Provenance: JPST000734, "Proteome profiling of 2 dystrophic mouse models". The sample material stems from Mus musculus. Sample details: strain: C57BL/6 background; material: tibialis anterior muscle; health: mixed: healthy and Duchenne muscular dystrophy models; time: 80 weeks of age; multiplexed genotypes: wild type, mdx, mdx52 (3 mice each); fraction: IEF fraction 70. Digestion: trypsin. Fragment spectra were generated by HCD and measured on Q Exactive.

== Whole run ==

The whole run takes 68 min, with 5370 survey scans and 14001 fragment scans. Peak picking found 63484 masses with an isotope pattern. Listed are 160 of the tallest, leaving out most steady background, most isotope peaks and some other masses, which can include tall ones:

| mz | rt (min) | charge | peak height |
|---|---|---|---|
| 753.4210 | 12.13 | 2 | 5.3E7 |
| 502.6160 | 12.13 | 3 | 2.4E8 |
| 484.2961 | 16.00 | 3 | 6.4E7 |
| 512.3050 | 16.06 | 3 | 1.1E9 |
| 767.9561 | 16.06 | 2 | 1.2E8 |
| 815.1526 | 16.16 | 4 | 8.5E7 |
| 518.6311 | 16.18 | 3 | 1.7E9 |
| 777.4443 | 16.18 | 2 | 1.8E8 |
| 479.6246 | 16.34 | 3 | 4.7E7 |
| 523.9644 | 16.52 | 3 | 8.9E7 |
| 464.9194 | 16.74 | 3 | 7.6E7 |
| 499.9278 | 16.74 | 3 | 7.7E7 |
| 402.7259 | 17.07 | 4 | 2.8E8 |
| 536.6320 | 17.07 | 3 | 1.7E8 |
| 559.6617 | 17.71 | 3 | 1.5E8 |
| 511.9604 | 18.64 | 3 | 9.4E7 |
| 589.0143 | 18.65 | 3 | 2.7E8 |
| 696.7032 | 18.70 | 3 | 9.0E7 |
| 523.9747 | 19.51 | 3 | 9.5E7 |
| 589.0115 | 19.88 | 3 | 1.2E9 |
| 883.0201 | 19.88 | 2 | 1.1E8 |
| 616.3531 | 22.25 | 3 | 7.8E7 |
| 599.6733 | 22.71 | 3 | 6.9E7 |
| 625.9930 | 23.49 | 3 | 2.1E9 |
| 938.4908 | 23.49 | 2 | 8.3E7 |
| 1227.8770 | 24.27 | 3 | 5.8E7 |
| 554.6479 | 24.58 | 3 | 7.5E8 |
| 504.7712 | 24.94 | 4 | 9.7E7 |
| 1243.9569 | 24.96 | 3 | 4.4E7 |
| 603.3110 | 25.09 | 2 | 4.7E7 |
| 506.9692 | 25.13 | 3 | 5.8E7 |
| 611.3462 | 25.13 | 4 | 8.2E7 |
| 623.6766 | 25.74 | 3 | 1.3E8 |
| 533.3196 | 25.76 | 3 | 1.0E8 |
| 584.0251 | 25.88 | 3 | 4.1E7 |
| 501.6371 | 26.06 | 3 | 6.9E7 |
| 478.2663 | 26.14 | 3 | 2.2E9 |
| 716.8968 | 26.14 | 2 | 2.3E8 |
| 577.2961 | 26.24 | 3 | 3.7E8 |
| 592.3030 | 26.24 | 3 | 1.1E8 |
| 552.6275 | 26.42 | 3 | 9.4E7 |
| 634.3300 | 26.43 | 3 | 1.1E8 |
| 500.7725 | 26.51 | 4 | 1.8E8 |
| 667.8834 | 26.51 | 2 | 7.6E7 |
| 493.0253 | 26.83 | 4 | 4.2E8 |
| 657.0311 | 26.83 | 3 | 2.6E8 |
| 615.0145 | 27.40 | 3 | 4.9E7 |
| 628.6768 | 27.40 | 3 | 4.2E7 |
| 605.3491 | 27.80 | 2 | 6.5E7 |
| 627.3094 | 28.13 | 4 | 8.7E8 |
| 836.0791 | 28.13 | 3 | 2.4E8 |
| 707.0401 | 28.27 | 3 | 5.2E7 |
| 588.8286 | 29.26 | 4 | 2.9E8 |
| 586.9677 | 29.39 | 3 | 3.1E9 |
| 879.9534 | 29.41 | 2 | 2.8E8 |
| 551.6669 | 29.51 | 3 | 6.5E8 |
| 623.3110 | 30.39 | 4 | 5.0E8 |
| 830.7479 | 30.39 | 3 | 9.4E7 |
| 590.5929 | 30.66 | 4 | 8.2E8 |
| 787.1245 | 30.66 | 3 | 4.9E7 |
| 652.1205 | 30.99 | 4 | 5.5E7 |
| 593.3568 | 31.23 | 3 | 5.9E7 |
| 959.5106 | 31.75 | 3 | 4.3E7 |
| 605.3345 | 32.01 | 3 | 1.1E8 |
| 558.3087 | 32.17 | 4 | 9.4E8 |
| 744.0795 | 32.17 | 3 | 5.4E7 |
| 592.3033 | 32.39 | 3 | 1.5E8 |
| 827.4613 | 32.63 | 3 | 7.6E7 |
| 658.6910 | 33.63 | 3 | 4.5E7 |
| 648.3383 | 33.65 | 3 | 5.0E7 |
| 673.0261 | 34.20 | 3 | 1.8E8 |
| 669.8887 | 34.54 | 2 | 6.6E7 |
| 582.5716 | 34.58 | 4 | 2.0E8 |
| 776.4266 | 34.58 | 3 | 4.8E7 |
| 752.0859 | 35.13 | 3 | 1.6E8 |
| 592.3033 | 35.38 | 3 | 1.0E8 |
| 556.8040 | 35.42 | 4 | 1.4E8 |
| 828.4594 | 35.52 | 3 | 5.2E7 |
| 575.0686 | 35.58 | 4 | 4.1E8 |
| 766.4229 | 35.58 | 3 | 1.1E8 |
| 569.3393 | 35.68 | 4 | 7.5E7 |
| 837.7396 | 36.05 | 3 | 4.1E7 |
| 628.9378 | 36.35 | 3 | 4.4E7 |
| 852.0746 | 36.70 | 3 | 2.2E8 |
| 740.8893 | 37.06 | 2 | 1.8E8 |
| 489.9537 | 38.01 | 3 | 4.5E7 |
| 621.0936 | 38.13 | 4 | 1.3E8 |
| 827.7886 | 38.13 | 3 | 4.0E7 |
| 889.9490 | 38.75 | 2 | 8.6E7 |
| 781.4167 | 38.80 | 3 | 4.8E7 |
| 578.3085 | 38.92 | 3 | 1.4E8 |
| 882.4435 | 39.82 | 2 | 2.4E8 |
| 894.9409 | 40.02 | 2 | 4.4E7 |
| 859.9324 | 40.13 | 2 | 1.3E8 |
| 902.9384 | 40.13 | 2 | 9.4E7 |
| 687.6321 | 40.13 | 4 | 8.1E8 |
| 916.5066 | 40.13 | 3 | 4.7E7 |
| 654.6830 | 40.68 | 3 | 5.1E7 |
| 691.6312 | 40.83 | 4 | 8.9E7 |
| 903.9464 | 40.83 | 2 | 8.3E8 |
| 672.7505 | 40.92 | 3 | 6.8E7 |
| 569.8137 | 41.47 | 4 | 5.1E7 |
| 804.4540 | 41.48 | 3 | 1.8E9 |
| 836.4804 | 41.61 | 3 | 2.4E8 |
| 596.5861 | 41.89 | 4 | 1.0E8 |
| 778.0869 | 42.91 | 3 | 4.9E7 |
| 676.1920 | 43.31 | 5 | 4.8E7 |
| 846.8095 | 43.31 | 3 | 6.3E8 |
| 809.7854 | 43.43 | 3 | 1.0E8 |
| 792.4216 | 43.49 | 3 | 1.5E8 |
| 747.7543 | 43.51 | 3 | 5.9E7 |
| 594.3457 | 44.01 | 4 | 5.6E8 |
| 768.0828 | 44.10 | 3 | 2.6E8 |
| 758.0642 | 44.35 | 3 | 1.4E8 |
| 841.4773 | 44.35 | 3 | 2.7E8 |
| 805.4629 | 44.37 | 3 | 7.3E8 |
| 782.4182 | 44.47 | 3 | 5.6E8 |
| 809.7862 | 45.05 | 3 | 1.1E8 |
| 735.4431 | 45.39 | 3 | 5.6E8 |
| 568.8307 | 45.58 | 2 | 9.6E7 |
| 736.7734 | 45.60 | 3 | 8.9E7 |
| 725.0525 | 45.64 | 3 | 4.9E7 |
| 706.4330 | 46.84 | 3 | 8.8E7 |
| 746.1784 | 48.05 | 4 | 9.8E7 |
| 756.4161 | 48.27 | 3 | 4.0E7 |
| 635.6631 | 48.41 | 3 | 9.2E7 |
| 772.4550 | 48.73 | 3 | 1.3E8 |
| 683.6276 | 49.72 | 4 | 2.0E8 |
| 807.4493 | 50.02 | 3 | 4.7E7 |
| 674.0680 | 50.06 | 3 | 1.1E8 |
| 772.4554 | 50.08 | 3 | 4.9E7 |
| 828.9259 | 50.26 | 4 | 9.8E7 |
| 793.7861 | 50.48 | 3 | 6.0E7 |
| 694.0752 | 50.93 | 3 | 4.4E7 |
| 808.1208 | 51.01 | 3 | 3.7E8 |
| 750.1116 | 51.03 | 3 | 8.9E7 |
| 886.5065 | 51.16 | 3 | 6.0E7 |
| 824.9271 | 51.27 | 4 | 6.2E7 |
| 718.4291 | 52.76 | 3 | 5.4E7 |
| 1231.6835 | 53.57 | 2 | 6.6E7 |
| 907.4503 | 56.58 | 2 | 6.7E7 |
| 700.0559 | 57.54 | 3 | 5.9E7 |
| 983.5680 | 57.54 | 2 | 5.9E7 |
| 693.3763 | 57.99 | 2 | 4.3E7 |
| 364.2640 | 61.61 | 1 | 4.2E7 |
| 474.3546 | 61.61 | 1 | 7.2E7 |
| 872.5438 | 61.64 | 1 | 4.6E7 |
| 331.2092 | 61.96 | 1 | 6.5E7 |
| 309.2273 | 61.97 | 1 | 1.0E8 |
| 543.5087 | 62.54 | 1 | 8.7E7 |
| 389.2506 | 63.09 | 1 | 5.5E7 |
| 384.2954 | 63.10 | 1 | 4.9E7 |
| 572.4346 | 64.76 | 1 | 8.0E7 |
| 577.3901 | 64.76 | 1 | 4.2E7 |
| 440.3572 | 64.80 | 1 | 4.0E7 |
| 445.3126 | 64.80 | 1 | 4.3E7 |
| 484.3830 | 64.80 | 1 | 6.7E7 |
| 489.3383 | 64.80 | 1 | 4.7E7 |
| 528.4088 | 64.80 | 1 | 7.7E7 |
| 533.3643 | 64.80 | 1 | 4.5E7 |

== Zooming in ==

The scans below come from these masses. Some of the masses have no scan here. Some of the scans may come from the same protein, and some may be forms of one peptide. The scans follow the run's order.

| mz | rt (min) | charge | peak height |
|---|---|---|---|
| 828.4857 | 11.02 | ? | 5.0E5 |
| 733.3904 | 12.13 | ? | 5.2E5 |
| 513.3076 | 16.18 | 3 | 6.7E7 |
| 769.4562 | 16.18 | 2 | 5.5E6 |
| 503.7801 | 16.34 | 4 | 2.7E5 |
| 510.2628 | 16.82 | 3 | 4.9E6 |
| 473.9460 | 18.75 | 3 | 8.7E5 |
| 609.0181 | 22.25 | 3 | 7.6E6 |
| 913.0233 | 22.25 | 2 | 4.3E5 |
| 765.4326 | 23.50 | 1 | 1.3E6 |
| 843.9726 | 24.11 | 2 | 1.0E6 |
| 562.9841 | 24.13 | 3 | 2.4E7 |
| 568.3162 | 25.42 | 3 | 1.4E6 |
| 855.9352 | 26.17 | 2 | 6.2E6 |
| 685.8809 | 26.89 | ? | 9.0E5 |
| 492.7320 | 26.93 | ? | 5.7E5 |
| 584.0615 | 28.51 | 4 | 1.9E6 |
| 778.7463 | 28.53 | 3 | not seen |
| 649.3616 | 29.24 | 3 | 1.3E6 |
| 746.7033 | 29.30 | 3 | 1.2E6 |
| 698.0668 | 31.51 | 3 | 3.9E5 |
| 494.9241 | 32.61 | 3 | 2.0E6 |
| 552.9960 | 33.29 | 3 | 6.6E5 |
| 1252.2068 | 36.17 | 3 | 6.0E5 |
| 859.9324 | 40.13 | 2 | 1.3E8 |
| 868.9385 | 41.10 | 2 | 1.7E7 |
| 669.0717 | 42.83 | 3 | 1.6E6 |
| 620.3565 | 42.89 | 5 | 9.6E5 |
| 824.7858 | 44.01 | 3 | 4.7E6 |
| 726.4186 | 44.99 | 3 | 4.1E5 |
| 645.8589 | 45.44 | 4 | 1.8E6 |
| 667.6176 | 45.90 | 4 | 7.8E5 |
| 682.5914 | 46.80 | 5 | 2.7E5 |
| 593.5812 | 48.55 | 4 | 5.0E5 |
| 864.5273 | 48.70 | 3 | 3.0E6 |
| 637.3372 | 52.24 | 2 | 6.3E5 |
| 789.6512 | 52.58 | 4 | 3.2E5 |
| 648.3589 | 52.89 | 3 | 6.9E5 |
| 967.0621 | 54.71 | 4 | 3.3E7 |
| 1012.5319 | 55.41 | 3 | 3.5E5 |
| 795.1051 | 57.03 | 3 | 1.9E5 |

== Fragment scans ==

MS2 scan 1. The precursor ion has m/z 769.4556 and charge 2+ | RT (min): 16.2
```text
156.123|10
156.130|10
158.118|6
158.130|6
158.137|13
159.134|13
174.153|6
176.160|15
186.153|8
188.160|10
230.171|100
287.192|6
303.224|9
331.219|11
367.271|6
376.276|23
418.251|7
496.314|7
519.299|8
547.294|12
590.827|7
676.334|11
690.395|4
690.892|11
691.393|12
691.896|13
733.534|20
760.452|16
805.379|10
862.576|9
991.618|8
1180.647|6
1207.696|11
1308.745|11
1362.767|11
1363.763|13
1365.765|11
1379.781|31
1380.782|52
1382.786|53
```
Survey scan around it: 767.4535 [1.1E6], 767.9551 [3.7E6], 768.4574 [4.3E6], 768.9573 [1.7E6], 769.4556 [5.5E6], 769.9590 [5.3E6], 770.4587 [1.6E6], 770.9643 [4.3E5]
Proposed peptide: (tmt)-TSEEEK(tmt)K(tmt), probability 0.99
Peak identities: 230.171 cleaved tag | 303.224 a1 | 331.219 b1 | 376.276 y1 | 418.251 b2 | 496.314 y4^2 | 519.299 a3 | 547.294 b3 | 676.334 b4 | 733.534 y2 | 760.452 precursor-H2O^2 | 805.379 b5 | 862.576 y3 | 991.618 y4 | 1207.696 y6

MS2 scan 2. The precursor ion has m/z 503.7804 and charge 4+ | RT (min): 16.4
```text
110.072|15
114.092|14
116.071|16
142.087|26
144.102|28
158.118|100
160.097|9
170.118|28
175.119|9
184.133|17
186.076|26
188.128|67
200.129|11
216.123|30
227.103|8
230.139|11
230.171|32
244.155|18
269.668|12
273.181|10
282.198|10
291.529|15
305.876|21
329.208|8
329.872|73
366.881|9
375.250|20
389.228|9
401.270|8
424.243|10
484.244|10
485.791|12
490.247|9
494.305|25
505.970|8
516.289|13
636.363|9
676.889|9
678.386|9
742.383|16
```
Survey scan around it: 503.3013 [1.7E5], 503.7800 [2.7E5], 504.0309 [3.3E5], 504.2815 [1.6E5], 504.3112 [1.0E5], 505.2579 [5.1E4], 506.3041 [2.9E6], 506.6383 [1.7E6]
Proposed peptide: (tmt)-RK(tmt)EDPADPEVNQR, probability 0.90
Peak identities: 175.119 y1 | 230.171 cleaved tag | 291.529 b3^3 | 329.872 b4^3 | 424.243 b7^3 | 485.791 b4-NH3^2 | 494.305 b4^2 | 516.289 y4 | 742.383 y6

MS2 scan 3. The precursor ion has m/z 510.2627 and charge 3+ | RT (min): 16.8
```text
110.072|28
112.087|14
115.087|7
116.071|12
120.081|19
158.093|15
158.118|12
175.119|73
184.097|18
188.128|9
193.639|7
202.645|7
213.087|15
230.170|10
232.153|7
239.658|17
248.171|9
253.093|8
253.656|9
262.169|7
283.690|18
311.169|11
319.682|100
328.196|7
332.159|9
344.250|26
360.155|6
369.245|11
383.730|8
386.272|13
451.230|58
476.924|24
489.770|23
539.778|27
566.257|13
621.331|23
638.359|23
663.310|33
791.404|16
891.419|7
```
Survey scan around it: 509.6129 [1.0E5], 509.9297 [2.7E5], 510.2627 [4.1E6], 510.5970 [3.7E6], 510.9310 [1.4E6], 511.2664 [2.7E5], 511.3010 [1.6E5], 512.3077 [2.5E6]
Proposed peptide: (tmt)-GFGFVEFEDPR, probability 0.80; alternatively anything else, probability 0.20
Peak identities: 112.087 immonium R-NH3 | 120.081 immonium F | 158.093 y1-NH3 | 175.119 y1 | 230.170 cleaved tag | 332.159 y5^2 | 663.310 y5 | 891.419 y7

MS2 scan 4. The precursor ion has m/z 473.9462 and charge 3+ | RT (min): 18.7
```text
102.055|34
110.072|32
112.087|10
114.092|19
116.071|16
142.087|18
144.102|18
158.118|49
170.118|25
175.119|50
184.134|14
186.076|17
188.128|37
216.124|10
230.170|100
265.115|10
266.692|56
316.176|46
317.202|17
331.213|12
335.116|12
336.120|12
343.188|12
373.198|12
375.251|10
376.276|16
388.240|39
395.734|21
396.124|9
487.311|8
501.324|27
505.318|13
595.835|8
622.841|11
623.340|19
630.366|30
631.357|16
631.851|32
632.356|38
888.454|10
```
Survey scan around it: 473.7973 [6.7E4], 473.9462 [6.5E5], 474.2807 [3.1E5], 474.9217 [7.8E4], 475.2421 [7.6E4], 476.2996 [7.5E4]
Proposed peptide: (tmt)-SALEEEK(tmt)R, probability 0.99
Peak identities: 102.055 immonium E | 112.087 immonium R-NH3 | 175.119 y1 | 230.170 cleaved tag | 266.692 y2^2 | 317.202 b1 | 331.213 y3^2 | 388.240 b2 | 395.734 y4^2 | 501.324 b3 | 630.366 b4 | 888.454 b6

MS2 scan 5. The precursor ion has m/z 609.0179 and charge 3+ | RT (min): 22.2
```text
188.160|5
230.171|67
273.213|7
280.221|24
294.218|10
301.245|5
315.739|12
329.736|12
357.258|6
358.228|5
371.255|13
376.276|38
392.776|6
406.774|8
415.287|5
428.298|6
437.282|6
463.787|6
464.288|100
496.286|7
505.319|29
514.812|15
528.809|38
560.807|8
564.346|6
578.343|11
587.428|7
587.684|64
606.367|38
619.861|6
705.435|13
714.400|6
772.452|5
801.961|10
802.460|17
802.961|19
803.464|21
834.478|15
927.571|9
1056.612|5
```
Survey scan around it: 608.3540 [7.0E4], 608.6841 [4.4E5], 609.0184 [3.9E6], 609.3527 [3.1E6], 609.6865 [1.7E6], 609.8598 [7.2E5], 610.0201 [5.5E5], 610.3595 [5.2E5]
Proposed peptide: (tmt)-K(tmt)AM(ox)ADEVTEK(tmt), probability 0.99
Peak identities: 230.171 cleaved tag | 294.218 b1^2 | 329.736 b2^2 | 376.276 y1 | 496.286 b5^2 | 505.319 y2 | 560.807 b6^2 | 587.428 b1 | 587.684 precursor-CH4SO^3 | 606.367 y3 | 705.435 y4 | 834.478 y5 | 927.571 b5-CH4SO | 1056.612 b6-CH4SO

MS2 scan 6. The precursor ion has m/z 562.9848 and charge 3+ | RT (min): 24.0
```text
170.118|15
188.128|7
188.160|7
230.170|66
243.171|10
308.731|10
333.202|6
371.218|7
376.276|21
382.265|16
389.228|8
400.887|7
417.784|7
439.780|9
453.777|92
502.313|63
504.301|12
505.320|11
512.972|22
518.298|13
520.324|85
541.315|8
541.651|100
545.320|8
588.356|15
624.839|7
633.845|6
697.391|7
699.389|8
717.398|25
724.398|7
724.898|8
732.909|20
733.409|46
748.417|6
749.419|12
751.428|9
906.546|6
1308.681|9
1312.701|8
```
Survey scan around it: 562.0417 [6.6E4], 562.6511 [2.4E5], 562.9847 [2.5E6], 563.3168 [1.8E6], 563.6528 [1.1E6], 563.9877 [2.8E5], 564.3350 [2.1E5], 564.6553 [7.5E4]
Proposed peptide: (tmt)-GK(tmt)FDEM(ox)EK(tmt), probability 0.98
Peak identities: 230.170 cleaved tag | 376.276 y1 | 453.777 b4^2 | 505.320 y2 | 518.298 b5^2 | 541.651 precursor-CH4SO^3 | 588.356 y3-CH4SO | 717.398 y4-CH4SO | 906.546 b4

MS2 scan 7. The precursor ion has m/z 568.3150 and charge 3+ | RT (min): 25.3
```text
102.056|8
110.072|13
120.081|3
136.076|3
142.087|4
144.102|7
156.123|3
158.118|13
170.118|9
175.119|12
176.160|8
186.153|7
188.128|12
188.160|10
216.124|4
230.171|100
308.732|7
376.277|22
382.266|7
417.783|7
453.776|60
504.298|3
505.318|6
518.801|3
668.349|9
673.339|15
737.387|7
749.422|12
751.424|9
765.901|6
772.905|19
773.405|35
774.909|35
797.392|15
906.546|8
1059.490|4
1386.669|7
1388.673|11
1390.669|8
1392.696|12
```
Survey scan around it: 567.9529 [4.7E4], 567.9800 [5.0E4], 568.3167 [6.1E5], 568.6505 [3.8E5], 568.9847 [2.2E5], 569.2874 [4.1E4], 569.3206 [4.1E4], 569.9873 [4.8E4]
Against scan 6, this peptide measures about 15.99 Da heavier. Recurring here: scan 6's b4, b4^2, y1 and y2.
Proposed peptide: (tmt)-GK(tmt)FDEM(diox)EK(tmt), probability 0.90
Peak identities: 102.056 immonium E | 120.081 immonium F | 230.171 cleaved tag | 376.277 y1 | 453.776 b4^2 | 505.318 y2 | 668.349 y3 | 797.392 y4 | 906.546 b4 | 1059.490 y6

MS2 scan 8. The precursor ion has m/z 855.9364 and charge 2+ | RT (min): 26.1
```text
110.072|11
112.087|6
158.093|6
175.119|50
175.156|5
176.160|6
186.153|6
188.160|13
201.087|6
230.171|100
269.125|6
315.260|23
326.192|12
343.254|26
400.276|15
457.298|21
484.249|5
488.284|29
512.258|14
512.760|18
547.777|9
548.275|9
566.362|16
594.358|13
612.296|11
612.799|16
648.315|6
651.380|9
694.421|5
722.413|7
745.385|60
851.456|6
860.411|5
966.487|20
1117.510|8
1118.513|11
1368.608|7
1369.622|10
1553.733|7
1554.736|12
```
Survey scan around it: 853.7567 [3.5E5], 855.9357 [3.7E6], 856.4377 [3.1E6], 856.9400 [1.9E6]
Proposed peptide: (tmt)-IGGHGAEDGAEALER, probability 0.75; alternatively anything else, probability 0.25
Peak identities: 110.072 immonium H | 112.087 immonium R-NH3 | 158.093 y1-NH3 | 175.119 y1 | 201.087 internal AE | 230.171 cleaved tag | 315.260 a1 | 343.254 b1 | 400.276 b2 | 457.298 b3 | 488.284 y4 | 512.258 b9^2 | 547.777 b10^2 | 548.275 b10^2 iso1 | 566.362 a4 | 594.358 b4 | 612.296 b11^2 | 612.799 b11^2 iso1 | 651.380 b5 | 694.421 a6 | 722.413 b6 | 745.385 y7 | 851.456 b7 | 860.411 y8 | 966.487 b8 | 1117.510 y11 | 1118.513 y11 iso1 | 1368.608 y14 | 1369.622 y14 iso1

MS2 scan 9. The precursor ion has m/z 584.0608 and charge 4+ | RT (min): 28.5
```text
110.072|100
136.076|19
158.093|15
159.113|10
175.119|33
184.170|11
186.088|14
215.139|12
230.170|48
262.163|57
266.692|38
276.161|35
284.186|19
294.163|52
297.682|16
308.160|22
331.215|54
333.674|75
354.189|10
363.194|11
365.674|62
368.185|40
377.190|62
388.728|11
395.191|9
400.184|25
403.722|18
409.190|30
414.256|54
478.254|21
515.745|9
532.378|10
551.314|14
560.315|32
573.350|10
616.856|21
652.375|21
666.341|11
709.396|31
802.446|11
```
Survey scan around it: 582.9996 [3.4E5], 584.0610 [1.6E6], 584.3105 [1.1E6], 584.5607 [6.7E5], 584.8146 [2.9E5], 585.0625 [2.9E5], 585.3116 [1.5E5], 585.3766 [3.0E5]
Proposed peptide: (tmt)-TM(ox)HDSVNALTLEDEK(tmt)R, probability 0.99
Peak identities: 110.072 immonium H | 158.093 y1-NH3 | 175.119 y1 | 186.088 internal NA | 215.139 internal LT | 230.170 cleaved tag | 266.692 y2^2 | 308.160 b3^2 | 331.215 b1 | 365.674 b4^2 | 388.728 y4^2 | 400.184 b5-H2O^2 | 409.190 b5^2 | 414.256 b2-CH4SO | 478.254 b2 | 515.745 b7^2 | 532.378 y2 | 551.314 y7-H2O^2 | 560.315 y7^2 | 616.856 y8^2 | 652.375 y9^2 | 666.341 b4-CH4SO | 709.396 y10^2 | 802.446 y12^2

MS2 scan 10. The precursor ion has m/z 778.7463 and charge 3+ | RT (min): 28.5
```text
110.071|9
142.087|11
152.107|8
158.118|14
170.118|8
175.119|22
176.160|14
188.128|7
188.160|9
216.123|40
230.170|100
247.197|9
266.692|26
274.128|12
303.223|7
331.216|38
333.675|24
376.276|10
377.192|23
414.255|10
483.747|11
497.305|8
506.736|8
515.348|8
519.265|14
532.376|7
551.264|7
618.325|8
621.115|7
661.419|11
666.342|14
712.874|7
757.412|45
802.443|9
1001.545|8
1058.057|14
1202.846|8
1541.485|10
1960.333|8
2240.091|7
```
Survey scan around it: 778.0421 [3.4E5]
Proposed peptide: (tmt)-TM(ox)HDSVNALTLEDEK(tmt)R with an M+1 precursor, probability 0.70; alternatively (tmt)-TMH(ox)DSVNALTLEDEK(tmt)R with an M+1 precursor, probability 0.05; alternatively anything else, probability 0.25
Same sequence; the site is what is uncertain.
Peak identities for the first candidate: 110.071 immonium H | 175.119 y1 | 230.170 cleaved tag | 266.692 y2^2 | 303.223 a1 | 331.216 b1 | 414.255 b2-CH4SO | 506.736 b7-H2O^2 | 515.348 y2-NH3 | 532.376 y2 | 551.264 b8^2 | 661.419 y3 | 666.342 b4-CH4SO | 802.443 y12^2 | 1001.545 y6-NH3

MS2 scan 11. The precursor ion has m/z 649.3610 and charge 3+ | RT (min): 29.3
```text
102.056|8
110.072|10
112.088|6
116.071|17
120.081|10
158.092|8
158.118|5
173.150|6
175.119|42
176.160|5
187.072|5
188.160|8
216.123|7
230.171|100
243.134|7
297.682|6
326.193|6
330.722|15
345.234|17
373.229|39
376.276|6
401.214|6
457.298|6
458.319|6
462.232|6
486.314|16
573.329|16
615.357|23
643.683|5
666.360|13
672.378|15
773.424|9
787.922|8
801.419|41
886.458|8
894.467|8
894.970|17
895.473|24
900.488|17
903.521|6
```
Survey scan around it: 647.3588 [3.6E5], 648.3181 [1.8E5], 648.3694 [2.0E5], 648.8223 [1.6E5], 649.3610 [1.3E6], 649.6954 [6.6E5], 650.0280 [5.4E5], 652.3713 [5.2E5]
Proposed peptide: (tmt)-E(me)LEGEVE(me)NEQK(tmt)R, probability 0.85; alternatively anything else, probability 0.15
Peak identities: 102.056 immonium E | 112.088 immonium R-NH3 | 158.092 y1-NH3 | 175.119 y1 | 187.072 internal EG | 230.171 cleaved tag | 243.134 internal LE | 330.722 y3^2 | 345.234 a1 | 373.229 b1 | 458.319 a2 | 486.314 b2 | 573.329 y7^2 | 615.357 b3 | 643.683 precursor-NH3^3 | 666.360 y9^2 | 672.378 b4 | 773.424 a5 | 801.419 b5 | 900.488 b6 | 903.521 y5

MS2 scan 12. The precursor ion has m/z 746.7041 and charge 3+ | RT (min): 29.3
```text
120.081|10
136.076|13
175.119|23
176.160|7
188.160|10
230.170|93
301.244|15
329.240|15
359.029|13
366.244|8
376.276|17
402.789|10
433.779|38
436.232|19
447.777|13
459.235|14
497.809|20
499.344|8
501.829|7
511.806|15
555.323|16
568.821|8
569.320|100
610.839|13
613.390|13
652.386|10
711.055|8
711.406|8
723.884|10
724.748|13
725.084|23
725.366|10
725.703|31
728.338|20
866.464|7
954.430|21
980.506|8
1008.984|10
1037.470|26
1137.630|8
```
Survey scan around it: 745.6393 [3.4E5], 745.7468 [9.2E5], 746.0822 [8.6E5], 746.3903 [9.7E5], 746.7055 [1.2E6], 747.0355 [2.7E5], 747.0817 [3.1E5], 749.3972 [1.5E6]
Proposed peptide: (tmt)-K(tmt)SGYQDM(ox)PEYENFR, probability 0.99
Peak identities: 120.081 immonium F | 136.076 immonium Y | 175.119 y1 | 230.170 cleaved tag | 366.244 b3^2 | 436.232 y3 | 447.777 b4^2 | 511.806 b5^2 | 569.320 b6^2 | 725.366 precursor-CH4SO^3 | 728.338 y5 | 954.430 y7 | 1037.470 y8-CH4SO | 1137.630 b6

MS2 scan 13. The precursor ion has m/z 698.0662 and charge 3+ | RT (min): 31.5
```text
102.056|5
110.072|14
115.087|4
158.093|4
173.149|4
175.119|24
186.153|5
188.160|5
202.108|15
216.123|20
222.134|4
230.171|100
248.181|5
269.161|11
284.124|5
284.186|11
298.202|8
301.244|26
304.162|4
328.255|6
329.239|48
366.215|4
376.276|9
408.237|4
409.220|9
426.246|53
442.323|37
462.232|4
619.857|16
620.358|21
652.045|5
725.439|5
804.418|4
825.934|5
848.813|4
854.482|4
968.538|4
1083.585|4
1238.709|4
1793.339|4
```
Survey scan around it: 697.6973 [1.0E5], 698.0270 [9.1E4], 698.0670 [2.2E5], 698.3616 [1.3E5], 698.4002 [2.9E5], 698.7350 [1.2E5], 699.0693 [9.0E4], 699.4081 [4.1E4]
Proposed peptide: (tmt)-VLPGEEPGTAK(tmt)EPPGR, probability 0.90
Peak identities: 102.056 immonium E | 158.093 y1-NH3 | 175.119 y1 | 230.171 cleaved tag | 284.124 internal PGE | 301.244 a1 | 329.239 b1 | 408.237 y4-H2O | 409.220 y4-NH3 | 426.246 y4 | 442.323 b2 | 619.857 y10^2 | 620.358 y10^2 iso1 | 725.439 b5 | 825.934 y14^2 | 854.482 b6 | 1238.709 y10

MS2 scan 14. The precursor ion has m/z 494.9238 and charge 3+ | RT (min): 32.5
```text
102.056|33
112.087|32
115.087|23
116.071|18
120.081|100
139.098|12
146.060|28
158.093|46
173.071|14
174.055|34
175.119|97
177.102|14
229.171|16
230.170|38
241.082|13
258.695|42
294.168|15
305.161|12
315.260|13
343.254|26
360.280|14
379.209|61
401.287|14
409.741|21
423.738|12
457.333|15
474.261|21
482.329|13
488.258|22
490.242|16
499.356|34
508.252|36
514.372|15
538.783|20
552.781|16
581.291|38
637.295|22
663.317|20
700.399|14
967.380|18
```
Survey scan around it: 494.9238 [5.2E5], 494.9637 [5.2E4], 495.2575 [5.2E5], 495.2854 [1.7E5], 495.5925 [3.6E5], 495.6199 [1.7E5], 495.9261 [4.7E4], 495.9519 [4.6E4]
Proposed peptide: (tmt)-LRW(diox)EEEGFR, probability 0.90
Peak identities: 102.056 immonium E | 112.087 immonium R-NH3 | 120.081 immonium F | 158.093 y1-NH3 | 175.119 y1 | 230.170 cleaved tag | 305.161 y2-NH3 | 315.260 a1 | 343.254 b1 | 379.209 y3 | 423.738 b4^2 | 482.329 b2-NH3 | 488.258 b5^2 | 490.242 y4-H2O | 499.356 b2 | 508.252 y4 | 552.781 b6^2 | 581.291 b7^2 | 637.295 y5 | 700.399 b3-NH3 | 967.380 y7-NH3

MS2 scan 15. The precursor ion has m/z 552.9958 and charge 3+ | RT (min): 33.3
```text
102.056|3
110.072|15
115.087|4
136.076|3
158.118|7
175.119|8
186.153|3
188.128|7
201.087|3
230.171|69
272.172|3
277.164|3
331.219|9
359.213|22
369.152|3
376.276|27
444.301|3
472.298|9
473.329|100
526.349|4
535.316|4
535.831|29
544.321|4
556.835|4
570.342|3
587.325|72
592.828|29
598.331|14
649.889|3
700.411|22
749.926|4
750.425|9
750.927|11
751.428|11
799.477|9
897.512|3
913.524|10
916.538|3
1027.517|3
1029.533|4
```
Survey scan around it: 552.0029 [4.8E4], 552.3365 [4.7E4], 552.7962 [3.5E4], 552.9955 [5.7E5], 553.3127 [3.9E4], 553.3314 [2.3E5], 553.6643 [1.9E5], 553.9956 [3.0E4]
Proposed peptide: (tmt)-EIDLVNRDPK(tmt), probability 0.99
Peak identities: 102.056 immonium E | 230.171 cleaved tag | 331.219 a1 | 359.213 b1 | 376.276 y1 | 444.301 a2 | 472.298 b2 | 473.329 y2 | 535.316 b7^2 | 535.831 y7^2 | 570.342 y3-H2O | 587.325 b3 | 592.828 b8^2 | 649.889 y9^2 | 700.411 b4 | 799.477 b5 | 913.524 b6

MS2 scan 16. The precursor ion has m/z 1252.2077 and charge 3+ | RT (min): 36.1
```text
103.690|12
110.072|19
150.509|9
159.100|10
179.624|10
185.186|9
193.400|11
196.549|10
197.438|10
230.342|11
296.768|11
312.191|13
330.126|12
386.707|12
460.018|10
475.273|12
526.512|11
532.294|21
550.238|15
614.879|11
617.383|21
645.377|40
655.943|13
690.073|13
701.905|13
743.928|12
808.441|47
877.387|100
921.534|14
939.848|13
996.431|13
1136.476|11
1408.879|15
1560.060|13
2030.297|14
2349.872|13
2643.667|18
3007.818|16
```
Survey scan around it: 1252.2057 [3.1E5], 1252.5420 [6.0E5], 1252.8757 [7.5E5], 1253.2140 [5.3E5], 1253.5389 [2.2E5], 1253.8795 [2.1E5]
Proposed peptide: (tmt)-TGSGLYLGQC(cam)ELC(cam)EC(cam)NGHSDLC(cam)HPETGAC(cam)SR, probability 0.60; alternatively anything else, probability 0.40
Peak identities: 110.072 immonium H | 475.273 b3 | 532.294 b4 | 550.238 y5 | 617.383 a5 | 645.377 b5 | 808.441 b6 | 877.387 y8 | 921.534 b7 | 996.431 y9-H2O

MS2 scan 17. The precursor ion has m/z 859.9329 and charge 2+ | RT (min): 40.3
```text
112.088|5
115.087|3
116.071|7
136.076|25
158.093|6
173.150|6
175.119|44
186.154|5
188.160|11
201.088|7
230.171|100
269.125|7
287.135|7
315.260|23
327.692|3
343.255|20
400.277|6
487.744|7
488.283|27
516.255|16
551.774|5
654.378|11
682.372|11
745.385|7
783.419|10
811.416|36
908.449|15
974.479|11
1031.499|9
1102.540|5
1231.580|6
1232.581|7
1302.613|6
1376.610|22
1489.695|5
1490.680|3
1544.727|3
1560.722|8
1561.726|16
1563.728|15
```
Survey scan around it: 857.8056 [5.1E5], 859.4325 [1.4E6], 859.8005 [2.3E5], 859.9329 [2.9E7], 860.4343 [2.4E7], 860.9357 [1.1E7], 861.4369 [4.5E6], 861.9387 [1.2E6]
Proposed peptide: (tmt)-IGGD(-h2o)GAEYGAEALER, probability 0.85; alternatively anything else, probability 0.15
Peak identities: 112.088 immonium R-NH3 | 136.076 immonium Y | 158.093 y1-NH3 | 175.119 y1 | 201.088 internal AE | 230.171 cleaved tag | 287.135 y2-NH3 | 315.260 a1 | 343.255 b1 | 400.277 b2 | 488.283 y4 | 654.378 a6 | 682.372 b6 | 745.385 y7 | 783.419 a7 | 811.416 b7 | 908.449 y8 | 974.479 b8 | 1031.499 b9 | 1102.540 b10 | 1231.580 b11 | 1232.581 b11 iso1 | 1302.613 b12 | 1376.610 y14

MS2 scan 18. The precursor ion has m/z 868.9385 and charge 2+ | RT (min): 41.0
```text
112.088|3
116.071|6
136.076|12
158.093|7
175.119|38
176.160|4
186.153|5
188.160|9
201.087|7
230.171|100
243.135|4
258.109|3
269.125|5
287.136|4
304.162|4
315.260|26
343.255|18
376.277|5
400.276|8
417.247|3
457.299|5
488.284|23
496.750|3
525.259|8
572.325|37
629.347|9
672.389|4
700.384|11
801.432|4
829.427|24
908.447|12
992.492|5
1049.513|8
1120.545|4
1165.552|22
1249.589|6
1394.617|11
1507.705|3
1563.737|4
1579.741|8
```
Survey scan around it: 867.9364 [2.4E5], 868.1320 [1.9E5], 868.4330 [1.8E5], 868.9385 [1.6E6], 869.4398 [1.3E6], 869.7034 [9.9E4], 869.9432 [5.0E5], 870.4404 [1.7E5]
Relative to scan 17, the neutral mass is about 18.01 Da heavier. The peaks in common include that scan's b1, b2, y1, y4 and y8. Shifted by that mass: that scan's b6 to 700.384, b7 to 829.427, b8 to 992.492, b9 to 1049.513, b10 to 1120.545.
Proposed peptide: (tmt)-IGGDGAEYGAEALER, probability 0.99
Peak identities: 112.088 immonium R-NH3 | 136.076 immonium Y | 158.093 y1-NH3 | 175.119 y1 | 201.087 internal AE | 230.171 cleaved tag | 243.135 internal LE | 258.109 internal GAE | 287.136 y2-NH3 | 304.162 y2 | 315.260 a1 | 343.255 b1 | 400.276 b2 | 417.247 y3 | 457.299 b3 | 488.284 y4 | 572.325 b4 | 629.347 b5 | 672.389 a6 | 700.384 b6 | 801.432 a7 | 829.427 b7 | 908.447 y8 | 992.492 b8 | 1049.513 b9 | 1120.545 b10 | 1165.552 y11 | 1249.589 b11 | 1394.617 y14

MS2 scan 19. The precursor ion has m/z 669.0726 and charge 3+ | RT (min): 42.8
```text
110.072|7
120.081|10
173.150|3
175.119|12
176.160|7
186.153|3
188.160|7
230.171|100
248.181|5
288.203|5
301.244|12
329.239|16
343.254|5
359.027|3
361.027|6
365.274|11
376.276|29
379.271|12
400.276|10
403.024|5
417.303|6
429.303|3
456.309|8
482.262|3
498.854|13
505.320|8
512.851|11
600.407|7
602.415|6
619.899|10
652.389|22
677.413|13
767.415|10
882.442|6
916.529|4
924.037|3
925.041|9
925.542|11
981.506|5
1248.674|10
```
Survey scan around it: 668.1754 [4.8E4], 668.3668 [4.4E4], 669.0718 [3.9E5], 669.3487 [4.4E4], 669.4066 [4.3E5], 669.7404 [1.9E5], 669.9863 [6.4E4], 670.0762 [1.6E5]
Proposed peptide: (tmt)-VAK(tmt)PGLVDDFEK(tmt), probability 0.99
Peak identities: 120.081 immonium F | 230.171 cleaved tag | 301.244 a1 | 329.239 b1 | 376.276 y1 | 379.271 b3^2 | 400.276 b2 | 429.303 internal AK(tmt) | 456.309 b5^2 | 482.262 internal PGLVD | 505.320 y2 | 512.851 b6^2 | 619.899 b8^2 | 652.389 y3 | 677.413 b9^2 | 767.415 y4 | 882.442 y5 | 981.506 y6 | 1248.674 y9

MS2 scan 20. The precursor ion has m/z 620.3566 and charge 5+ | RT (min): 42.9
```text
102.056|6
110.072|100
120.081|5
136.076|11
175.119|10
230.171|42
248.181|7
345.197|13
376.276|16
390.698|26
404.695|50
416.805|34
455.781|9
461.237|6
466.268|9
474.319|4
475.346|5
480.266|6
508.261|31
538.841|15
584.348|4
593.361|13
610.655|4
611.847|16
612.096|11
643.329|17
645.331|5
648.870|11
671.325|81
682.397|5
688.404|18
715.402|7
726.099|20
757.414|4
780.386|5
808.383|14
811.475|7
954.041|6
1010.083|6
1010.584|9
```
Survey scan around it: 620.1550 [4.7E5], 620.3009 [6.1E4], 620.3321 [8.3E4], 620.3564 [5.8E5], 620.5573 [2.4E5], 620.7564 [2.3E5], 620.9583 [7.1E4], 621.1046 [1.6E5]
Proposed peptide: (tmt)-DYYHILGIDK(tmt)GATDEDVK(tmt)K(tmt) with an M+1 precursor, probability 0.99
Peak identities: 102.056 immonium E | 110.072 immonium H | 136.076 immonium Y | 230.171 cleaved tag | 345.197 b1 | 376.276 y1 | 404.695 b4^2 | 416.805 y3^2 | 461.237 b5^2 | 474.319 y4^2 | 480.266 a2 | 508.261 b2 | 538.841 y5^2 | 593.361 y10^3 | 643.329 a3 | 671.325 b3 | 682.397 y8^2 | 688.404 y13^3 | 726.099 y14^3 | 780.386 a4 | 808.383 b4

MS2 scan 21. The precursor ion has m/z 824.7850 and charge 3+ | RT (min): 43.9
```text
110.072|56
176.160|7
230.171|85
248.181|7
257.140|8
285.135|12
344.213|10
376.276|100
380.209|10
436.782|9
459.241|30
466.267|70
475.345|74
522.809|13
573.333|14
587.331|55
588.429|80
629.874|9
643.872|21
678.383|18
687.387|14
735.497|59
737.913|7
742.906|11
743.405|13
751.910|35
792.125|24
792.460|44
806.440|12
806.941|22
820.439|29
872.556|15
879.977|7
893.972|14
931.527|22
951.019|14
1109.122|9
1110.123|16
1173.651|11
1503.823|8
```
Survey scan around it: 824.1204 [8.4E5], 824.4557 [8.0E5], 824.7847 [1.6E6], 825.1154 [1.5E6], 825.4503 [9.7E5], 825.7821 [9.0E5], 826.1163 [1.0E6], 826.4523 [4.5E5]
Proposed peptide: (tmt)-NDK(tmt)N(deam)ITLETVC(cam)HDPK(tmt), probability 0.99
Peak identities: 110.072 immonium H | 230.171 cleaved tag | 344.213 b1 | 376.276 y1 | 459.241 b2 | 466.267 b4^2 | 522.809 b5^2 | 573.333 b6^2 | 629.874 b7^2 | 931.527 b4

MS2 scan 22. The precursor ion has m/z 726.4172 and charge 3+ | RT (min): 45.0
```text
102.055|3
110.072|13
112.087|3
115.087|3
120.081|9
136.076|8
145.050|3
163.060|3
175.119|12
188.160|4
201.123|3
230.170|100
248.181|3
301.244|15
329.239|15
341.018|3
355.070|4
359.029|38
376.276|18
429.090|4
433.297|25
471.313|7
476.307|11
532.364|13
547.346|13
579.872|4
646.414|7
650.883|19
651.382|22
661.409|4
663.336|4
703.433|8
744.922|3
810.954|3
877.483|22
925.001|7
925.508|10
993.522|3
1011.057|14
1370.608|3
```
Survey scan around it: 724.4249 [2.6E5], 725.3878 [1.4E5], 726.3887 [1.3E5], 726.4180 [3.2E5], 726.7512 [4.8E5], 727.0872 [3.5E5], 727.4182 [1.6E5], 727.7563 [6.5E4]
Proposed peptide: (tmt)-VFAVGVRNIDSEEVGK(tmt), probability 0.99
Peak identities: 102.055 immonium E | 112.087 immonium R-NH3 | 120.081 immonium F | 230.170 cleaved tag | 301.244 a1 | 329.239 b1 | 376.276 y1 | 433.297 y2 | 476.307 b2 | 532.364 y3 | 547.346 b3 | 646.414 b4 | 650.883 b10^2 | 651.382 b10^2 iso1 | 661.409 y4 | 703.433 b5 | 877.483 y6 | 925.001 y15^2 | 925.508 y15^2 iso1

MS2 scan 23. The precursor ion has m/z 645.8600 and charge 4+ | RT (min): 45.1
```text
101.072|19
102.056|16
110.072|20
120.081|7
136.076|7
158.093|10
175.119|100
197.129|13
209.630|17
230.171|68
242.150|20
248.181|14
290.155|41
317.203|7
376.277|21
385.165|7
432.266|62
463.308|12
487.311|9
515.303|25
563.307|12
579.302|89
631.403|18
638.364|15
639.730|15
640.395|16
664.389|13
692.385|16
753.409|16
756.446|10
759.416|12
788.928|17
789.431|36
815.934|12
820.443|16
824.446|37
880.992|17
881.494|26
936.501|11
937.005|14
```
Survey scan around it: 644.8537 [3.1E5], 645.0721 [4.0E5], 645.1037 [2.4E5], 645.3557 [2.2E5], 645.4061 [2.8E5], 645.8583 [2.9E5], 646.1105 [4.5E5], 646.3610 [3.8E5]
Proposed peptide: (tmt)-SVM(diox)LQIAATELEK(tmt)EESRR, probability 0.90
Peak identities: 101.072 immonium Q | 102.056 immonium E | 158.093 y1-NH3 | 175.119 y1 | 209.630 y3^2 | 230.171 cleaved tag | 242.150 internal LQ | 317.203 b1 | 487.311 internal EK(tmt) | 579.302 b3 | 638.364 y8^2 | 664.389 a4 | 692.385 b4 | 753.409 y10^2 | 788.928 y11^2 | 815.934 y12-NH3^2 | 820.443 b5 | 824.446 y12^2 | 880.992 y13^2 | 881.494 y13^2 iso1 | 936.501 y14-NH3^2 | 937.005 y14-NH3^2 iso1

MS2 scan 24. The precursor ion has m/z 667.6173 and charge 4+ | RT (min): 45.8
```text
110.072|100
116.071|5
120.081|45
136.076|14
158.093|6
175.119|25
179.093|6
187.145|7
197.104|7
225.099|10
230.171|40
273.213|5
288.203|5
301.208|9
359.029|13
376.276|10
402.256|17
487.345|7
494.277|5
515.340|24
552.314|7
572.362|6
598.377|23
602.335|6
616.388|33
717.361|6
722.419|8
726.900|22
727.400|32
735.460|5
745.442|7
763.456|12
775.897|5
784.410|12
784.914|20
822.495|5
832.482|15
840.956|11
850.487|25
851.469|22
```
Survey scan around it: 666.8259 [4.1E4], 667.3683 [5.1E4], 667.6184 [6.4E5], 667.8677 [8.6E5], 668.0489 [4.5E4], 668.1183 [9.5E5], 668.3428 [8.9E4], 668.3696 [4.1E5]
Proposed peptide: (tmt)-ATLTFSHLN(deam)K(tmt)EDEGLYTIR, probability 0.98
Peak identities: 110.072 immonium H | 120.081 immonium F | 136.076 immonium Y | 158.093 y1-NH3 | 175.119 y1 | 197.104 internal SH-CO | 225.099 internal SH | 230.171 cleaved tag | 273.213 a1 | 288.203 y2 | 301.208 b1 | 402.256 b2 | 487.345 a3 | 494.277 b7^2 | 515.340 b3 | 552.314 y4 | 598.377 b4-H2O | 602.335 internal N(deam)K(tmt)E | 616.388 b4 | 717.361 internal N(deam)K(tmt)ED | 722.419 y6 | 726.900 y10^2 | 727.400 y10^2 iso1 | 735.460 a5 | 745.442 b5-H2O | 763.456 b5 | 775.897 y11-NH3^2 | 784.410 y11^2 | 784.914 y11^2 iso1 | 822.495 a6 | 832.482 b6-H2O | 840.956 y12^2 | 850.487 b6 | 851.469 y7

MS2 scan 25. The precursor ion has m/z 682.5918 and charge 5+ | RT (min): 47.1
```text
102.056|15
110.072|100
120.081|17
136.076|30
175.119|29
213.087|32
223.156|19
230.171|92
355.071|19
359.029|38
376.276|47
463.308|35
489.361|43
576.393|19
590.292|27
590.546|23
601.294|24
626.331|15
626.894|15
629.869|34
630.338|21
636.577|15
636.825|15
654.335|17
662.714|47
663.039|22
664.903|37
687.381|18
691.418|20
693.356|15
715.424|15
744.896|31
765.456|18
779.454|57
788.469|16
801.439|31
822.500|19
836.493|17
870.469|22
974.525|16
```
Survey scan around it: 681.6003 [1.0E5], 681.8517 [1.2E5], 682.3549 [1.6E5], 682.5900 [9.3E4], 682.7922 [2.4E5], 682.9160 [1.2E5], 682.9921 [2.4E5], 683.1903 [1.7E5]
Proposed peptide: (tmt)-NTQGILK(tmt)DTQLHLDDALRGQEDLK(tmt), probability 0.90
Peak identities: 102.056 immonium E | 110.072 immonium H | 230.171 cleaved tag | 376.276 y1 | 489.361 y2 | 629.869 y9^2 | 630.338 b4 | 664.903 b8^2 | 687.381 y10^2 | 715.424 b9^2 | 744.896 y11^2 | 779.454 b10^2 | 801.439 y12^2

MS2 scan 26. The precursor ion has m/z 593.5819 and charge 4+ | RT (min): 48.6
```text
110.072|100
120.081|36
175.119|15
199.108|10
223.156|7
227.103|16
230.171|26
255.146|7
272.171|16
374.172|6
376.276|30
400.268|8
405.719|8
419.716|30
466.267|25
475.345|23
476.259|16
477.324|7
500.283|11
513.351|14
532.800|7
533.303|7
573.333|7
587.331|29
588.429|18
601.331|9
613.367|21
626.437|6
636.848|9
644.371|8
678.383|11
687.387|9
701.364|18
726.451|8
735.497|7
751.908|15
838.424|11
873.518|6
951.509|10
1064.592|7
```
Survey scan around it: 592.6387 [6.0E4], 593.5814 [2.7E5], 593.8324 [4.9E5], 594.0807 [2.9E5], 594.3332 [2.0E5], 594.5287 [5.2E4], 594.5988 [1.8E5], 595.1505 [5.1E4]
Proposed peptide: (tmt)-LNEDHLLHAPEFIIK(succ)PR, probability 0.90
Peak identities: 110.072 immonium H | 120.081 immonium F | 175.119 y1 | 199.108 internal PE-CO | 227.103 internal PE | 230.171 cleaved tag | 255.146 y2-NH3 | 272.171 y2 | 374.172 internal PEF | 419.716 b5^2 | 476.259 b6^2 | 500.283 y3 | 532.800 b7^2 | 533.303 b7^2 iso1 | 601.331 b8^2 | 613.367 y4 | 636.848 b9^2 | 701.364 b4 | 726.451 y5 | 838.424 b5 | 873.518 y6 | 951.509 b6 | 1064.592 b7

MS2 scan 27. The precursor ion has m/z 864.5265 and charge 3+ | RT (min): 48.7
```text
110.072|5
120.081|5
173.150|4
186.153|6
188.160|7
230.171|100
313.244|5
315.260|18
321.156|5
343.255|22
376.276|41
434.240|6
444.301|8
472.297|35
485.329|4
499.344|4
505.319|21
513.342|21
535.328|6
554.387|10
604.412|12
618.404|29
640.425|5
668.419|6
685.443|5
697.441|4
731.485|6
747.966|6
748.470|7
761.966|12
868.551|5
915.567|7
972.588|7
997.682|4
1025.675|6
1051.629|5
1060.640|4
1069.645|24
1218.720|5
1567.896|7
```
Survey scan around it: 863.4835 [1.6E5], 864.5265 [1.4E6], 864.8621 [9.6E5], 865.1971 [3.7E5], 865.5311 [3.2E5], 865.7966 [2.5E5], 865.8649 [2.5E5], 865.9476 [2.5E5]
Proposed peptide: (tmt)-IEPVK(tmt)PIGTEPGPSILEK(tmt), probability 0.99
Peak identities: 230.171 cleaved tag | 315.260 a1 | 343.255 b1 | 376.276 y1 | 444.301 a2 | 472.297 b2 | 505.319 y2 | 513.342 b5^2 | 535.328 y8^2 | 554.387 internal PVK(tmt) | 618.404 y3 | 640.425 a4 | 668.419 b4 | 697.441 b9^2 | 731.485 y4 | 761.966 b10^2 | 915.567 y6 | 972.588 y7 | 997.682 a5 | 1025.675 b5 | 1051.629 y8-H2O | 1060.640 y16^2 | 1069.645 y8

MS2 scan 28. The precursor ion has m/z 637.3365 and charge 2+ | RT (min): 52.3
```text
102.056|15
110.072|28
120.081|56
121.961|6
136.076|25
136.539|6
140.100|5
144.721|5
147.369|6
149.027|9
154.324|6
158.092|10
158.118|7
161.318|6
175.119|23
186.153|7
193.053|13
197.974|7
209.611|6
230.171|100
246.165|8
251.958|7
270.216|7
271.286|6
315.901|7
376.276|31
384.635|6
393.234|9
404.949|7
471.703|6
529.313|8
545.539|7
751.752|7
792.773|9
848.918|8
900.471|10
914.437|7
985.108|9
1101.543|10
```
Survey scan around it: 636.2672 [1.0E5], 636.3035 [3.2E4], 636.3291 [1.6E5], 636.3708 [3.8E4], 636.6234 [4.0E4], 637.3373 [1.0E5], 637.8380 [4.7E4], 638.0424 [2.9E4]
Proposed peptide: not identified

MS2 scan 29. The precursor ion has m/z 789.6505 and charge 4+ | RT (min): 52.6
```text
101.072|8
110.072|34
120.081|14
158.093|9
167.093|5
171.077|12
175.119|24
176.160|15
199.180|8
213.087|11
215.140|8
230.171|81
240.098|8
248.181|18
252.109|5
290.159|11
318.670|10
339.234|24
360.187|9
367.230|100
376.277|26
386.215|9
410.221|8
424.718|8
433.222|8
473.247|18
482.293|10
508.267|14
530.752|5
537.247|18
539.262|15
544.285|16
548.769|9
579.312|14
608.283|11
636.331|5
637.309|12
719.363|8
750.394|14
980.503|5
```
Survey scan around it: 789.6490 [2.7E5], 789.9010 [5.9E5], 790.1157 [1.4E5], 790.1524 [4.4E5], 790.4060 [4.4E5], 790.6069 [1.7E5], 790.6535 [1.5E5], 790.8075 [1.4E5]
Proposed peptide: (tmt)-HPN(deam)GTQETILLNHTFNETQIEWFR, probability 0.90
Peak identities: 101.072 immonium Q | 110.072 immonium H | 120.081 immonium F | 158.093 y1-NH3 | 175.119 y1 | 213.087 internal PN(deam) | 215.140 internal TI | 230.171 cleaved tag | 252.109 internal NH | 290.159 b3^2 | 318.670 b4^2 | 339.234 a1 | 360.187 b5-H2O^2 | 367.230 b1 | 433.222 b6^2 | 508.267 y3 | 539.262 b8-H2O^2 | 579.312 b3 | 636.331 b4 | 637.309 y4 | 719.363 b5-H2O | 750.394 y5

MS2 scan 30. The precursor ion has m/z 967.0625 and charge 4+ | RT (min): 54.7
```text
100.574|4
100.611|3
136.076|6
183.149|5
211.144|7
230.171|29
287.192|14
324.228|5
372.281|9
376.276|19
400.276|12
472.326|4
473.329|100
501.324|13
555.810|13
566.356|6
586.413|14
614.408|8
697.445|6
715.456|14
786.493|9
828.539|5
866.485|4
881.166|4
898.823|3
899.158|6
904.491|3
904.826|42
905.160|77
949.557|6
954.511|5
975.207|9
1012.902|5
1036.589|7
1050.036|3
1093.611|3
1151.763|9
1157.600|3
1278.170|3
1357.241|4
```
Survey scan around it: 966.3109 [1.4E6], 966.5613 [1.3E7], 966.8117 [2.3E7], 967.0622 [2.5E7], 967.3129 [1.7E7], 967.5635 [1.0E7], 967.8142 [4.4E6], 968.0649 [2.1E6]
Proposed peptide: (tmt)-GITITAYSPLGSPDRPSAK(tmt)PEDPLLLEIPK(tmt) with an M+2 precursor, probability 0.90
Peak identities: 136.076 immonium Y | 183.149 internal PL-CO | 211.144 internal PL | 230.171 cleaved tag | 287.192 b1 | 324.228 internal PLL | 372.281 a2 | 376.276 y1 | 400.276 b2 | 473.329 y2 | 501.324 b3 | 566.356 internal PLLLE | 586.413 y3 | 614.408 b4 | 697.445 b5-H2O | 715.456 b5 | 786.493 b6 | 828.539 y5 | 866.485 b21^3 | 904.826 b22^3 | 905.160 b22^3 iso1 | 949.557 b7 | 1036.589 b8 | 1151.763 y8

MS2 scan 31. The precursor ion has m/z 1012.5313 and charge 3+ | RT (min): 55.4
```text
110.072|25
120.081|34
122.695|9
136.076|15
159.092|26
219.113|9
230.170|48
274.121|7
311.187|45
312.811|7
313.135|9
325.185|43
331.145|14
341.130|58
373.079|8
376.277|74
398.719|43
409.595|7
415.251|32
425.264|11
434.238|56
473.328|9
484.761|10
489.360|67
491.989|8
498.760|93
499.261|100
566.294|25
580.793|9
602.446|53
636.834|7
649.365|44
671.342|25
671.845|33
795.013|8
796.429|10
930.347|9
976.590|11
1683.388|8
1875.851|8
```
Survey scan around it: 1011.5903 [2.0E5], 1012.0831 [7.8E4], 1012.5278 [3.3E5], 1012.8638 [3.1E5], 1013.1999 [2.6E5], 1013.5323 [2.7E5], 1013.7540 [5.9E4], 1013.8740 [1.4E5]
Proposed peptide: (tmt)-QGPHFAEYLSWEVTGEC(cam)NVLLK(tmt), probability 0.90
Peak identities: 110.072 immonium H | 120.081 immonium F | 136.076 immonium Y | 159.092 immonium W | 219.113 internal FA | 230.170 cleaved tag | 274.121 internal SW | 325.185 b4^2 | 376.277 y1 | 398.719 b5^2 | 415.251 b2 | 434.238 b6^2 | 489.360 y2 | 498.760 b7^2 | 499.261 b7^2 iso1 | 602.446 y3 | 636.834 b9^2 | 649.365 b4 | 671.342 b10-H2O^2 | 671.845 b10-H2O^2 iso1 | 796.429 b5

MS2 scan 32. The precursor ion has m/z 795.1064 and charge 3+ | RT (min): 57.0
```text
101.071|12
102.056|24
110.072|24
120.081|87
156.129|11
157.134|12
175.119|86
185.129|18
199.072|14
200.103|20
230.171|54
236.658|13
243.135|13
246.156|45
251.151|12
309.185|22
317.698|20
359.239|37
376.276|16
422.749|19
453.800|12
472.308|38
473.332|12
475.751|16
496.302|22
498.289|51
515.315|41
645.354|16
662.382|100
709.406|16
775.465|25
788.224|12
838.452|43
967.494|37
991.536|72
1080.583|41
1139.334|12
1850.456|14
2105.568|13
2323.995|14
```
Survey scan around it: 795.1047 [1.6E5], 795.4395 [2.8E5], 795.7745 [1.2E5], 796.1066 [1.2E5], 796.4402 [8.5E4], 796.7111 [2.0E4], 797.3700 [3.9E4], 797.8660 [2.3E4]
Proposed peptide: (tmt)-QR(cit)FLSELAQLEENVHLAR, probability 0.80; alternatively (tmt)-Q(deam)RFLSELAQLEENVHLAR, probability 0.15
Same sequence; the site is what is uncertain.
Peak identities for the first candidate: 101.071 immonium Q | 102.056 immonium E | 110.072 immonium H | 120.081 immonium F | 157.134 internal LA-CO | 175.119 y1 | 185.129 internal LA | 200.103 internal AQ | 230.171 cleaved tag | 243.135 internal EL | 246.156 y2 | 251.151 internal HL | 359.239 y3 | 422.749 b5-H2O^2 | 496.302 y4 | 498.289 b2-NH3 | 515.315 b2 | 645.354 b3-NH3 | 662.382 b3 | 709.406 y6 | 775.465 b4 | 838.452 y7 | 967.494 y8 | 991.536 b6 | 1080.583 y9

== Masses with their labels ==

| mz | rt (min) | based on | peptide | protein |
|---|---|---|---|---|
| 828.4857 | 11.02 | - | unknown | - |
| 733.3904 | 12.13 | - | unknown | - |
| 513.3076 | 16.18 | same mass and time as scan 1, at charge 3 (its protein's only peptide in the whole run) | (tmt)-TSEEEK(tmt)K(tmt) | Rmdn1 (rests on one peptide) |
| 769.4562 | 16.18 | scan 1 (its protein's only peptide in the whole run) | (tmt)-TSEEEK(tmt)K(tmt) | Rmdn1 (rests on one peptide) |
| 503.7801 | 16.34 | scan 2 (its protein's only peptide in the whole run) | (tmt)-RK(tmt)EDPADPEVNQR | Kank2 (rests on one peptide) |
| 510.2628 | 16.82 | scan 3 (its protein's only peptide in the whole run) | (tmt)-GFGFVEFEDPR (uncertain) | Srsf5, if the peptide is right (rests on one peptide) |
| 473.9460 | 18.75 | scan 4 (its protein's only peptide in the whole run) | (tmt)-SALEEEK(tmt)R | Myoc (rests on one peptide) |
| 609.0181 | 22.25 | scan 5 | (tmt)-K(tmt)AM(ox)ADEVTEK(tmt) | Cav1 |
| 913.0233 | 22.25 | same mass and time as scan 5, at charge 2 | (tmt)-K(tmt)AM(ox)ADEVTEK(tmt) | Cav1 |
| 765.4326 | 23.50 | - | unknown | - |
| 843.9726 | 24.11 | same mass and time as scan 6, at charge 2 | (tmt)-GK(tmt)FDEM(ox)EK(tmt) | Nexn |
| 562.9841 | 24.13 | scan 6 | (tmt)-GK(tmt)FDEM(ox)EK(tmt) | Nexn |
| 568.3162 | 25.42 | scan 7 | (tmt)-GK(tmt)FDEM(diox)EK(tmt) | Nexn |
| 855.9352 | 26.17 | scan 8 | (tmt)-IGGHGAEDGAEALER (uncertain) | - |
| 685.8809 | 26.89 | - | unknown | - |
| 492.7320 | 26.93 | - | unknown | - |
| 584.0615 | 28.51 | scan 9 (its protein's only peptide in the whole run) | (tmt)-TM(ox)HDSVNALTLEDEK(tmt)R | Vps35l (rests on one peptide) |
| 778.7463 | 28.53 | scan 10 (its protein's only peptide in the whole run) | (tmt)-TM(ox)HDSVNALTLEDEK(tmt)R with an M+1 precursor (uncertain) | Vps35l, if the peptide is right (rests on one peptide) |
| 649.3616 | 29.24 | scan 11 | (tmt)-E(me)LEGEVE(me)NEQK(tmt)R | Myh1 (or a close relative) |
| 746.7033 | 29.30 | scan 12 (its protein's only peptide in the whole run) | (tmt)-K(tmt)SGYQDM(ox)PEYENFR | Sec23a (rests on one peptide) |
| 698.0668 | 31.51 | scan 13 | (tmt)-VLPGEEPGTAK(tmt)EPPGR | Myo18a |
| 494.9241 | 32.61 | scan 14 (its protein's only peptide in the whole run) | (tmt)-LRW(diox)EEEGFR | Uap1l1 (rests on one peptide) |
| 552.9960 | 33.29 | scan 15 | (tmt)-EIDLVNRDPK(tmt) | Cav1 (or a close relative) |
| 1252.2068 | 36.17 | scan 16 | (tmt)-TGSGLYLGQC(cam)ELC(cam)EC(cam)NGHSDLC(cam)HPETGAC(cam)SR (uncertain) | Hspg2, if the peptide is right |
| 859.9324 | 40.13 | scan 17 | (tmt)-IGGD(-h2o)GAEYGAEALER | a variant or close relative of Hba |
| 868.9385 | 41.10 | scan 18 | (tmt)-IGGDGAEYGAEALER | a variant or close relative of Hba |
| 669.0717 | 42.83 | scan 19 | (tmt)-VAK(tmt)PGLVDDFEK(tmt) | Atp5pd |
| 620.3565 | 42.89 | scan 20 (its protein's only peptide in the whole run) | (tmt)-DYYHILGIDK(tmt)GATDEDVK(tmt)K(tmt) with an M+1 precursor | Dnajb4 (rests on one peptide) |
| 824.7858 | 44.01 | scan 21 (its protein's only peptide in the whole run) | (tmt)-NDK(tmt)N(deam)ITLETVC(cam)HDPK(tmt) | Tgfbr2 (rests on one peptide) |
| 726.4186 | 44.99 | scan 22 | (tmt)-VFAVGVRNIDSEEVGK(tmt) | Col6a3 |
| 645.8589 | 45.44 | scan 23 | (tmt)-SVM(diox)LQIAATELEK(tmt)EESRR | Tnni2 |
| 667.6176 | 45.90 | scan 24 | (tmt)-ATLTFSHLN(deam)K(tmt)EDEGLYTIR | Myom1 |
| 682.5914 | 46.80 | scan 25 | (tmt)-NTQGILK(tmt)DTQLHLDDALRGQEDLK(tmt) | Myh1 (or a close relative) |
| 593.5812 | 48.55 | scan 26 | (tmt)-LNEDHLLHAPEFIIK(succ)PR | Myom1 |
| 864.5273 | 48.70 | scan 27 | (tmt)-IEPVK(tmt)PIGTEPGPSILEK(tmt) | Cmya5 |
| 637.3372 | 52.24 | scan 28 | unknown | - |
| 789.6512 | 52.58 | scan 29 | (tmt)-HPN(deam)GTQETILLNHTFNETQIEWFR | Aco2 |
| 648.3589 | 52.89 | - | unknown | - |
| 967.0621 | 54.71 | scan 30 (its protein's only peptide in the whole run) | (tmt)-GITITAYSPLGSPDRPSAK(tmt)PEDPLLLEIPK(tmt) with an M+2 precursor | Akr1b10 (rests on one peptide) |
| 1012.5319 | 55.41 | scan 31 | (tmt)-QGPHFAEYLSWEVTGEC(cam)NVLLK(tmt) | Myom1 |
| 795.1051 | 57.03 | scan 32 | (tmt)-QR(cit)FLSELAQLEENVHLAR (site uncertain) | Myom2 |

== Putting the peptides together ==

- Scans 5 and 15: 2 peptides of Caveolin-1 (Cav1, P49817). These scans cover residues 30-39 and 48-57 of its 178 residues. 1 of the peptides could also come from a close relative.
- Scans 11 and 25: 2 peptides of Myosin-1 (Myh1, Q5SX40). These scans cover residues 1652-1675 and 1828-1839 of its 1942 residues. Each could also come from a close relative.
- Scans 24, 26 and 31: 3 peptides of Myomesin-1 (Myom1, Q62234). These scans cover residues 249-265, 445-463 and 1338-1359 of its 1667 residues.